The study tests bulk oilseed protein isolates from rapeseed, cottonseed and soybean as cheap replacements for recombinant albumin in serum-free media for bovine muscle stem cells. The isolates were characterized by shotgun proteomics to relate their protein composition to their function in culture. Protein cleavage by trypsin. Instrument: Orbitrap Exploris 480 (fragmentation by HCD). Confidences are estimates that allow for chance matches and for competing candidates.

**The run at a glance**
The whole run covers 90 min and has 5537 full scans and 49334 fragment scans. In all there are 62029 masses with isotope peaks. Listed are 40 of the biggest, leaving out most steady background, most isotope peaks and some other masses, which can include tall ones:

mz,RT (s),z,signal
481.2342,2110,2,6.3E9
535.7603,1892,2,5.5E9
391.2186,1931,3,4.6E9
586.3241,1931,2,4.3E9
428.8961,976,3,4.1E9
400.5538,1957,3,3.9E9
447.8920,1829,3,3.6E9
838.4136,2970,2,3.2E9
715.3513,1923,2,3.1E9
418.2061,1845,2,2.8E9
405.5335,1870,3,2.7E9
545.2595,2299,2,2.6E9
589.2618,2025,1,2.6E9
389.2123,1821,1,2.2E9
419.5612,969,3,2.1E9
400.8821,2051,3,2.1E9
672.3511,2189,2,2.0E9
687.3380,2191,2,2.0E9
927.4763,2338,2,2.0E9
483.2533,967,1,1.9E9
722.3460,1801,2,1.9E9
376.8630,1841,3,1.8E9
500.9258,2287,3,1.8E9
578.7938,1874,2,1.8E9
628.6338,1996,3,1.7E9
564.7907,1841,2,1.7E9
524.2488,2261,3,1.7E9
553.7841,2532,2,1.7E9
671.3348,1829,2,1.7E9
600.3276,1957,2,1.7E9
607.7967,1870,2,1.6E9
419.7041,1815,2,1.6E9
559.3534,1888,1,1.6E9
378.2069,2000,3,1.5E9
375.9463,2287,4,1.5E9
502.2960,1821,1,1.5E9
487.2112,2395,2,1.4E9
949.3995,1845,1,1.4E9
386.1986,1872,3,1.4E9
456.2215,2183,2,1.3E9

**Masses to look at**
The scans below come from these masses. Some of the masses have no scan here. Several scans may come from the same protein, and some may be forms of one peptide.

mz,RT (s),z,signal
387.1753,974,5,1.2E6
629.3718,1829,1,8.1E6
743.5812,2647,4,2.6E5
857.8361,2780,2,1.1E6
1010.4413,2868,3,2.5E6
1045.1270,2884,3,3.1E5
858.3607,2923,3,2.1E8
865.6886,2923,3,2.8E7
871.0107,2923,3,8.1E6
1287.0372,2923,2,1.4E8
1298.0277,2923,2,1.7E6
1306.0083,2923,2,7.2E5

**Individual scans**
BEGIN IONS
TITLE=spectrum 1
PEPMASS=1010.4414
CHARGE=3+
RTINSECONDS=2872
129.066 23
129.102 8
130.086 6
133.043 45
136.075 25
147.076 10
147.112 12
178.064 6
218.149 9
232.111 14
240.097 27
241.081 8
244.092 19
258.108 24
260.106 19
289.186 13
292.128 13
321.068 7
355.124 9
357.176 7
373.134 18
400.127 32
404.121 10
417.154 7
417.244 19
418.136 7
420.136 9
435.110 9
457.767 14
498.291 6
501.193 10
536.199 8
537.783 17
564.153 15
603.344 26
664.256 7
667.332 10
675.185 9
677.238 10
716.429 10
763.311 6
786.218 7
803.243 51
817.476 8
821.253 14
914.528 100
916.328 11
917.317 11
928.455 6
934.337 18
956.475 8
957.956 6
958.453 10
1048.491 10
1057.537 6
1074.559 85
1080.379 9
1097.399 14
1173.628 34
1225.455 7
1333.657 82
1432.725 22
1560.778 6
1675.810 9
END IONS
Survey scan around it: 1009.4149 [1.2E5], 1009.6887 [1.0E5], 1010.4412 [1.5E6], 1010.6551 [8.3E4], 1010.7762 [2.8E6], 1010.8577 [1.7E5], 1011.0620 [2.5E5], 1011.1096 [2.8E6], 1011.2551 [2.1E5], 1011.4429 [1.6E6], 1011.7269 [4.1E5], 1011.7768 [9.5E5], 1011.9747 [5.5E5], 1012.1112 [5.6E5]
Fragment annotation:
147.112  y1 +K
218.149  y2 +A
289.186  y3 +A
417.244  y4 +Q
603.344  y5 +K[Carboxymethyl]
716.429  y6 +L
817.476  y7 +T
914.528  y8 +P
457.767  y8²⁺
1074.559  y9 +C[Carbamidomethyl]
537.783  y9²⁺
1173.628  y10 +V
1333.657  y11 +C[Carbamidomethyl]
667.332  y11²⁺
1432.725  y12 +V
1560.778  y13 +Q
1675.810  y14 +D
1048.491  y17²⁺ +YQE
258.108  b2 +EQ
418.136  b3 +C[Carbamidomethyl]
821.253  b6 +C[Carbamidomethyl]NE
934.337  b7 +L
1097.399  b8 +Y
1225.455  b9 +Q
129.102  y1-H2O
130.086  y1-NH3
1057.537  y9-NH3
957.956  y16-H2O²⁺
958.453  y16-NH3²⁺
240.097  b2-H2O
241.081  b2-NH3
400.127  b3-H2O
675.185  b5-NH3
803.243  b6-H2O
916.328  b7-H2O
917.317  b7-NH3
1080.379  b8-NH3
232.111  VC[Carbamidomethyl]-CO internal
244.092  NE internal
260.106  VC[Carbamidomethyl] internal
292.128  YQ internal
321.068  C[Carbamidomethyl]C[Carbamidomethyl] internal
355.124  QED-H2O internal
357.176  NEL internal
373.134  QED internal
404.121  C[Carbamidomethyl]NE internal
420.136  C[Carbamidomethyl]VC[Carbamidomethyl] internal
435.110  C[Carbamidomethyl]C[Carbamidomethyl]N internal
498.291  PTLK[Carboxymethyl] internal
501.193  QEDQ internal
536.199  YQED internal
564.153  C[Carbamidomethyl]C[Carbamidomethyl]NE internal
133.043  imm(C(cam))
136.075  imm(Y)
Hits: {"EQC[Carbamidomethyl]C[Carbamidomethyl]NELYQEDQVC[Carbamidomethyl]VC[Carbamidomethyl]PTLK[Carboxymethyl]QAAK": "moderate"}
Protein: Napin-1A (P24565), if the peptide is right

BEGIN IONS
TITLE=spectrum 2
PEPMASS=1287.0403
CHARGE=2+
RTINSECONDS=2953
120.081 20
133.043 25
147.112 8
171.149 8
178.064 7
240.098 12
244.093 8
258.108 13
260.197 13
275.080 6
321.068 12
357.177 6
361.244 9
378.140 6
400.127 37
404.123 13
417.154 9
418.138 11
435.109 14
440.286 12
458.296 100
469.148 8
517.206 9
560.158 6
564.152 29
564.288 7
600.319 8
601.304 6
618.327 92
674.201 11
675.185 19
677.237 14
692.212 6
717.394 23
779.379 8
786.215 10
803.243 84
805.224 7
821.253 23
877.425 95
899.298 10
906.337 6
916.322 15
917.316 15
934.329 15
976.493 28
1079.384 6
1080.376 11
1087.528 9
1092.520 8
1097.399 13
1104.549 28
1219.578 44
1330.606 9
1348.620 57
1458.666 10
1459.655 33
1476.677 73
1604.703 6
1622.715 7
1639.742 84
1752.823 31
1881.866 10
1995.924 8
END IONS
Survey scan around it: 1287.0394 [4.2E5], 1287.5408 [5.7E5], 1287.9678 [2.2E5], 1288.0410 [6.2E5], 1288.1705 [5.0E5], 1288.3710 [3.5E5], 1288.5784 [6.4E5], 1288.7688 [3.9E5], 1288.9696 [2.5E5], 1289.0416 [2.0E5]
Fragment annotation:
147.112  y1 +K
260.197  y2 +L
361.244  y3 +T
458.296  y4 +P
618.327  y5 +C[Carbamidomethyl]
717.394  y6 +V
877.425  y7 +C[Carbamidomethyl]
976.493  y8 +V
1104.549  y9 +Q
1219.578  y10 +D
1348.620  y11 +E
1476.677  y12 +Q
1639.742  y13 +Y
1752.823  y14 +L
1881.866  y15 +E
1995.924  y16 +N
258.108  b2 +EQ
418.138  b3 +C[Carbamidomethyl]
692.212  b5 +C[Carbamidomethyl]N
821.253  b6 +E
934.329  b7 +L
1097.399  b8 +Y
440.286  y4-H2O
600.319  y5-H2O
601.304  y5-NH3
1087.528  y9-NH3
1330.606  y11-H2O
1458.666  y12-H2O
1459.655  y12-NH3
1622.715  y13-NH3
240.098  b2-H2O
400.127  b3-H2O
560.158  b4-H2O
674.201  b5-H2O
675.185  b5-NH3
803.243  b6-H2O
916.322  b7-H2O
917.316  b7-NH3
1079.384  b8-H2O
1080.376  b8-NH3
906.337  a7
244.093  NE internal
275.080  C[Carbamidomethyl]N internal
321.068  C[Carbamidomethyl]C[Carbamidomethyl] internal
357.177  NEL internal
404.123  C[Carbamidomethyl]NE internal
435.109  C[Carbamidomethyl]C[Carbamidomethyl]N internal
517.206  C[Carbamidomethyl]NEL internal
564.152  C[Carbamidomethyl]C[Carbamidomethyl]NE internal
133.043  imm(C(cam))
Hits: {"EQC[Carbamidomethyl]C[Carbamidomethyl]NELYQEDQVC[Carbamidomethyl]VC[Carbamidomethyl]PTLK": "very strong"}
Protein: Napin-1A (P24565)

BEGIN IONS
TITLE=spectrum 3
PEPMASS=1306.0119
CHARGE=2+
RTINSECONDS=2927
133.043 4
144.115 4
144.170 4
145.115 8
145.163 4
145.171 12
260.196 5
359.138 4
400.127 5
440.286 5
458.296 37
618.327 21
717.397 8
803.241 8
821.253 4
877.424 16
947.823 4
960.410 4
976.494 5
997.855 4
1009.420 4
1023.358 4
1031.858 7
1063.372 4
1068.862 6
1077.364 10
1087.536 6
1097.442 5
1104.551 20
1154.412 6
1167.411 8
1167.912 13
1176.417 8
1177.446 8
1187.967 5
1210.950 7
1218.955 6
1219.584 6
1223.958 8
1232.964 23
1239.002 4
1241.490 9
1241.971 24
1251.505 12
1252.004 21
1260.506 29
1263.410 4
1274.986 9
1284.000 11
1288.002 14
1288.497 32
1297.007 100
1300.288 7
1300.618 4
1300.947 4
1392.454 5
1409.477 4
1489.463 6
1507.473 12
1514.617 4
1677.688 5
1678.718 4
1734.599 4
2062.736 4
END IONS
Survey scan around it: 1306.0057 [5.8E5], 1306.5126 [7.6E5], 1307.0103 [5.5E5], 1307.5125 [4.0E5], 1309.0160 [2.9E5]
Compared with scan 2, this peptide measures about 37.94 Da heavier. Shared peaks include scan 2's y2, y4, y5, y6, y7, y8, y9 and y10. Moved by the same mass: that scan's y12 to 1514.617, y13 to 1677.688.
Fragment annotation:
260.196  y2 +LK
458.296  y4 +PT
618.327  y5 +C[Carbamidomethyl]
717.397  y6 +V
877.424  y7 +C[Carbamidomethyl]
976.494  y8 +V
1104.551  y9 +Q
1219.584  y10 +D
1514.617  y12 +QE[Cation:Ca]
1677.688  y13 +Y
960.410  y15²⁺ +EL
1097.442  y17²⁺ +C[Carbamidomethyl]N
1241.490  y19²⁺ +QC[Carbamidomethyl]
821.253  b6
1392.454  b10
1507.473  b11 +D
1734.599  b13 +QV
440.286  y4-H2O
400.127  b3-H2O
803.241  b6-H2O
1489.463  b11-H2O
1297.007  precursor-H2O²⁺
359.138  C[Carbamidomethyl]PT internal
133.043  imm(C(cam))
Hits: {"EQC[Carbamidomethyl]C[Carbamidomethyl]NELYQEDQVC[Carbamidomethyl]VC[Carbamidomethyl]PTLK plus a calcium ion in place of two protons (+37.947 Da), site not determined": "strong"}
Protein: Napin-1A (P24565)

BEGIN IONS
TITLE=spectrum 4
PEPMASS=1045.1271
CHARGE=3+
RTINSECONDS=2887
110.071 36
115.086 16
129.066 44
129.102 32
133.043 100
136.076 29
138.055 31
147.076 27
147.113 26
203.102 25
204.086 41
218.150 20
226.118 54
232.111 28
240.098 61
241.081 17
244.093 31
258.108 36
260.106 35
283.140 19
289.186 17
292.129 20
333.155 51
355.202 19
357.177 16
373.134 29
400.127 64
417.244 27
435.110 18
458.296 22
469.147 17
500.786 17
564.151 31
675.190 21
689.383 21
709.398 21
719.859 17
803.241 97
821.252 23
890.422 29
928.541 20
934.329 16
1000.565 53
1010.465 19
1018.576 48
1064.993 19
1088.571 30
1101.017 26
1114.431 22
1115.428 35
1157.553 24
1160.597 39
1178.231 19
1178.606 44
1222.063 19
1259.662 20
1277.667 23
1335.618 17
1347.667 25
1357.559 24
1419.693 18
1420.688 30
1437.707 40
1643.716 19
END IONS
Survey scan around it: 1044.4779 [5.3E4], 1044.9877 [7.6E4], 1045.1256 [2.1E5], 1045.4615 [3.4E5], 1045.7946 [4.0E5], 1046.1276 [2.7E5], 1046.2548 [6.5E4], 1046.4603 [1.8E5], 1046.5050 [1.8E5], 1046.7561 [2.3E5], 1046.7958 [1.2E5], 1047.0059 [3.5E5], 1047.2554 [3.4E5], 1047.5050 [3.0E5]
Compared with scan 2, the neutral mass is about 560.29 Da heavier. Shared peaks include scan 2's b2, b6, b7 and y1. Shifted by that mass: that scan's y4 to 1018.576 (y8 here), y5 to 1178.606 (y9 here), y6 to 1277.667 (y10 here), y7 to 1437.707 (y11 here).
Fragment annotation:
147.113  y1 +K
218.150  y2 +A
289.186  y3 +A
417.244  y4 +Q
1018.576  y8
1178.606  y9 +C[Carbamidomethyl]
1277.667  y10 +V
1437.707  y11 +C[Carbamidomethyl]
258.108  b2 +EQ
821.252  b6
934.329  b7 +L
129.102  y1-H2O
1000.565  y8-H2O
500.786  y8-H2O²⁺
1160.597  y9-H2O
1259.662  y10-H2O
1419.693  y11-H2O
1420.688  y11-NH3
1010.465  y16-NH3²⁺
240.098  b2-H2O
241.081  b2-NH3
400.127  b3-H2O
675.190  b5-NH3
803.241  b6-H2O
232.111  VC[Carbamidomethyl]-CO internal
244.093  NE internal
260.106  VC[Carbamidomethyl] internal
292.129  YQ internal
357.177  NEL internal
373.134  QED internal
435.110  C[Carbamidomethyl]C[Carbamidomethyl]N internal
564.151  C[Carbamidomethyl]C[Carbamidomethyl]NE internal
133.043  imm(C(cam))
136.076  imm(Y)
Hits: {"EQC[Carbamidomethyl]C[Carbamidomethyl]NELYQEDQVC[Carbamidomethyl]VC[Carbamidomethyl]PTLK[Hex]QAAK": "strong"}
Protein: Napin-1A (P24565)

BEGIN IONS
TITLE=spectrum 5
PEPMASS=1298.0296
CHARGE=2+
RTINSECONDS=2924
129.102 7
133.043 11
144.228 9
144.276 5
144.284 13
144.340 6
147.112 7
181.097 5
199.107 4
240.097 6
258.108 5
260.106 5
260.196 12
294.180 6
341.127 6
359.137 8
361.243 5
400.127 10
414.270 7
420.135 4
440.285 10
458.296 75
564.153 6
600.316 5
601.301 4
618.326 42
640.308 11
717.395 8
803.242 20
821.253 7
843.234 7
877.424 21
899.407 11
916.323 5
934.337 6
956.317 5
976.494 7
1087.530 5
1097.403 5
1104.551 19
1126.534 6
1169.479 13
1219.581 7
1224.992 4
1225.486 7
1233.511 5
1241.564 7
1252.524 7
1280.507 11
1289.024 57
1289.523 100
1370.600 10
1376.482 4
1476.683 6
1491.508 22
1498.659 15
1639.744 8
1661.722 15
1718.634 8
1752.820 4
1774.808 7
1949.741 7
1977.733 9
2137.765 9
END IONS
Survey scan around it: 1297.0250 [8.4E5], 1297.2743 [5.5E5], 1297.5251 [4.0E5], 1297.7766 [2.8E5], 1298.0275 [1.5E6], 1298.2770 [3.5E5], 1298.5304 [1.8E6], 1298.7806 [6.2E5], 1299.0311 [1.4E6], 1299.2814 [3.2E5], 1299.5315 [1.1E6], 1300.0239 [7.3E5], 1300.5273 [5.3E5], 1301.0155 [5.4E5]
Fragment annotation: none
Hits: no confident match

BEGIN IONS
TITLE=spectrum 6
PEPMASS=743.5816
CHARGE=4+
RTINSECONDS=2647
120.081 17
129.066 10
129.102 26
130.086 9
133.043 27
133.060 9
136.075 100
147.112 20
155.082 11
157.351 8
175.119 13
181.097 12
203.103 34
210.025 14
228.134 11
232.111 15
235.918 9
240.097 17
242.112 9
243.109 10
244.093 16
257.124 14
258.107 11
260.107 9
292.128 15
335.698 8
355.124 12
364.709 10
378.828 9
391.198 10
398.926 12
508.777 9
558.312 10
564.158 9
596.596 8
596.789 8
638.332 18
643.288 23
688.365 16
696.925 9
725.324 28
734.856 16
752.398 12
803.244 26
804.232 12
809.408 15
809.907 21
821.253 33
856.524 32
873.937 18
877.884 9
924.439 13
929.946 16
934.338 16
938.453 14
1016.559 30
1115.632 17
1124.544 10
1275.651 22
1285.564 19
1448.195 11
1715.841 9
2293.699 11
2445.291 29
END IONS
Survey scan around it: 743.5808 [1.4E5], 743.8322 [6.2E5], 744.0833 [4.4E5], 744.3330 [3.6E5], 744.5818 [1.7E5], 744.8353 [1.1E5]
Compared with scan 4, this peptide measures about 162.06 Da lighter. Recurring here: that scan's b2, b6, b7 and y1. Moved by the same mass: that scan's y8 to 856.524, y9 to 1016.559, y11 to 1275.651.
Fragment annotation:
147.112  y1 +K
856.524  y8
1016.559  y9 +C[Carbamidomethyl]
508.777  y9²⁺
1115.632  y10 +V
558.312  y10²⁺
1275.651  y11 +C[Carbamidomethyl]
638.332  y11²⁺
809.408  y14²⁺ +DQV
873.937  y15²⁺ +E
258.107  b2 +EQ
821.253  b6
934.338  b7 +L
129.102  y1-H2O
130.086  y1-NH3
240.097  b2-H2O
803.244  b6-H2O
804.232  b6-NH3
133.043  imm(C(cam))
136.075  imm(Y)
809.907  y14²⁺ isotope
Hits: {"EQC[Carbamidomethyl]C[Carbamidomethyl]NELYQEDQVC[Carbamidomethyl]VC[Carbamidomethyl]PTLKQAAK": "strong"}
Protein: Napin-1A (P24565)

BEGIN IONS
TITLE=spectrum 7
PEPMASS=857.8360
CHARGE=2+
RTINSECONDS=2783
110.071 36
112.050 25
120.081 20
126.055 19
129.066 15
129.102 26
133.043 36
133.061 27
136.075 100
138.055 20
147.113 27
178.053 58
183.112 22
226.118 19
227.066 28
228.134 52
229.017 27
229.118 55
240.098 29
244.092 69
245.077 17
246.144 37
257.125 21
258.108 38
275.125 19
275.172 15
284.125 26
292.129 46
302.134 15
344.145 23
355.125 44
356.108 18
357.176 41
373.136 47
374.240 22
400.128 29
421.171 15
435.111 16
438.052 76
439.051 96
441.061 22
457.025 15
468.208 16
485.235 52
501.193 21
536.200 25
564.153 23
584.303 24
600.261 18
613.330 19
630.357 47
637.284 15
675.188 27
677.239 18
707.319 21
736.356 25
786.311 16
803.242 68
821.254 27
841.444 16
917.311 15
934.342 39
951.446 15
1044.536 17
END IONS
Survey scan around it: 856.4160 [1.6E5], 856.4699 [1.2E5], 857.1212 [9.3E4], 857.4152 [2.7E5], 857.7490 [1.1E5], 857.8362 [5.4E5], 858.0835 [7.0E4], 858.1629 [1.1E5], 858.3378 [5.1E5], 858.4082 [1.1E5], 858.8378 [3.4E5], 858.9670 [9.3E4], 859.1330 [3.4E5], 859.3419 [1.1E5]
Compared with scan 2, the neutral mass is about 858.41 Da lighter. Recurring here: scan 2's b2, b6 and b7. Moved by the same mass: that scan's y9 to 246.144 (y2 here).
Fragment annotation:
246.144  y2 +QV
258.108  b2 +EQ
821.254  b6
934.342  b7 +L
228.134  y2-H2O
229.118  y2-NH3
344.145  y3-NH3
600.261  y5-H2O
240.098  b2-H2O
400.128  b3-H2O
675.188  b5-NH3
803.242  b6-H2O
917.311  b7-NH3
355.125  QED-H2O internal
357.176  NEL internal
373.136  QED internal
421.171  YQE internal
435.111  C[Carbamidomethyl]C[Carbamidomethyl]N internal
501.193  QEDQ internal
536.200  YQED internal
564.153  C[Carbamidomethyl]C[Carbamidomethyl]NE internal
133.043  imm(C(cam))
136.075  imm(Y)
Hits: {"EQC[Carbamidomethyl]C[Carbamidomethyl]NELYQEDQV": "strong"}
Protein: Napin-1A (P24565)

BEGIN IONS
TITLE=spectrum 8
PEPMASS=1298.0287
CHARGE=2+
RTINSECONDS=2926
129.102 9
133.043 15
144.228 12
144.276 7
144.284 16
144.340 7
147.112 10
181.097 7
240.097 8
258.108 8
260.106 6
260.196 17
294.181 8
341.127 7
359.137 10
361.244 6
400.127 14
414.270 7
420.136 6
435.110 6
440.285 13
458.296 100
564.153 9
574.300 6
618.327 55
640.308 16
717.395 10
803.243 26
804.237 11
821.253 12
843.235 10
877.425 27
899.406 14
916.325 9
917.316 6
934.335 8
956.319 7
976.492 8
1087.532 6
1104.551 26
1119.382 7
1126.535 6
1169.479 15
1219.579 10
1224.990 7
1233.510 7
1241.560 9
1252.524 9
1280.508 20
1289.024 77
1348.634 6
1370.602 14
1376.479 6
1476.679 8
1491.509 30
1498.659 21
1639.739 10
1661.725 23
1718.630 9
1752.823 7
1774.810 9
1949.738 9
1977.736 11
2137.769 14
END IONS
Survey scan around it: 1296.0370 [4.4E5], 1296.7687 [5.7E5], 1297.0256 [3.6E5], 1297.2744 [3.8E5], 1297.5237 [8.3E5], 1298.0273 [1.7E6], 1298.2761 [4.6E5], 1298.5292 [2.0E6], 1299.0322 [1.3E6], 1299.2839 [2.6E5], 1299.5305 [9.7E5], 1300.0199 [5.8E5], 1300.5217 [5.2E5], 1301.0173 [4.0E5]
Compared with scan 2, the neutral mass is about 21.98 Da heavier. Shared peaks include that scan's y6, y7, y8, y9, y10, y12, y13 and y14. Moved by the same mass: scan 2's b6 to 843.235, b7 to 956.319, b8 to 1119.382.
Fragment annotation:
147.112  y1 +K
260.196  y2 +L
361.244  y3 +T
458.296  y4 +P
618.327  y5 +C[Carbamidomethyl]
717.395  y6 +V
877.425  y7 +C[Carbamidomethyl]
976.492  y8 +V
1104.551  y9 +Q
1219.579  y10 +D
1476.679  y12 +QE
1639.739  y13 +Y
1752.823  y14 +L
1169.479  y18²⁺
1233.510  y19²⁺ +Q
258.108  b2 +EQ
843.235  b6
956.319  b7 +L
1119.382  b8 +Y
1376.479  b10 +QE
1491.509  b11 +D
1718.630  b13 +QV
1977.736  b15 +C[Carbamidomethyl]V
2137.769  b16 +C[Carbamidomethyl]
129.102  y1-H2O
440.285  y4-H2O
1087.532  y9-NH3
1224.990  y19-NH3²⁺
240.097  b2-H2O
400.127  b3-H2O
1949.738  a15
1289.024  precursor-H2O²⁺
260.106  VC[Carbamidomethyl] internal
341.127  C[Carbamidomethyl]PT-H2O internal
359.137  C[Carbamidomethyl]PT internal
420.136  C[Carbamidomethyl]VC[Carbamidomethyl] internal
435.110  C[Carbamidomethyl]C[Carbamidomethyl]N internal
133.043  imm(C(cam))
Hits: {"EQC[Carbamidomethyl]C[Carbamidomethyl]NELYQEDQVC[Carbamidomethyl]VC[Carbamidomethyl]PTLK and a sodium ion in place of a proton (+21.982 Da), position not fixed by the fragments": "strong"}
Protein: Napin-1A (P24565)

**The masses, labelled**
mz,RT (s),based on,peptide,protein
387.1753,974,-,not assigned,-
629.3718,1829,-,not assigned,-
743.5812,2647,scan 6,EQC[Carbamidomethyl]C[Carbamidomethyl]NELYQEDQVC[Carbamidomethyl]VC[Carbamidomethyl]PTLKQAAK,Napin-1A (P24565)
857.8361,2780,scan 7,EQC[Carbamidomethyl]C[Carbamidomethyl]NELYQEDQV,Napin-1A (P24565)
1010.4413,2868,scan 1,EQC[Carbamidomethyl]C[Carbamidomethyl]NELYQEDQVC[Carbamidomethyl]VC[Carbamidomethyl]PTLK[Carboxymethyl]QAAK (uncertain),"Napin-1A (P24565), if the peptide is right"
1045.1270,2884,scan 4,EQC[Carbamidomethyl]C[Carbamidomethyl]NELYQEDQVC[Carbamidomethyl]VC[Carbamidomethyl]PTLK[Hex]QAAK,Napin-1A (P24565)
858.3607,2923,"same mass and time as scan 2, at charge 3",EQC[Carbamidomethyl]C[Carbamidomethyl]NELYQEDQVC[Carbamidomethyl]VC[Carbamidomethyl]PTLK,Napin-1A (P24565)
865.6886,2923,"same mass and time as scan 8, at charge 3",EQC[Carbamidomethyl]C[Carbamidomethyl]NELYQEDQVC[Carbamidomethyl]VC[Carbamidomethyl]PTLK + a sodium ion in place of a proton (+21.982 Da) (site open),Napin-1A (P24565)
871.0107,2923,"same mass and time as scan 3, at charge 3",EQC[Carbamidomethyl]C[Carbamidomethyl]NELYQEDQVC[Carbamidomethyl]VC[Carbamidomethyl]PTLK + a calcium ion in place of two protons (+37.947 Da) (site open),Napin-1A (P24565)
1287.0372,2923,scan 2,EQC[Carbamidomethyl]C[Carbamidomethyl]NELYQEDQVC[Carbamidomethyl]VC[Carbamidomethyl]PTLK,Napin-1A (P24565)
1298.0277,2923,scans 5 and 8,EQC[Carbamidomethyl]C[Carbamidomethyl]NELYQEDQVC[Carbamidomethyl]VC[Carbamidomethyl]PTLK + a sodium ion in place of a proton (+21.982 Da) (site open),Napin-1A (P24565)
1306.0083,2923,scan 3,"EQC[Carbamidomethyl]C[Carbamidomethyl]NELYQEDQVC[Carbamidomethyl]VC[Carbamidomethyl]PTLK and a calcium ion in place of two protons (+37.947 Da), position not fixed by the fragments",Napin-1A (P24565)

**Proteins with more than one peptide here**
- Scans 2, 3, 4, 6, 7 and 8: 3 peptides of Napin-1A (P24565). These scans cover residues 43-66 of its 110 residues. Scan 1 may belong here too.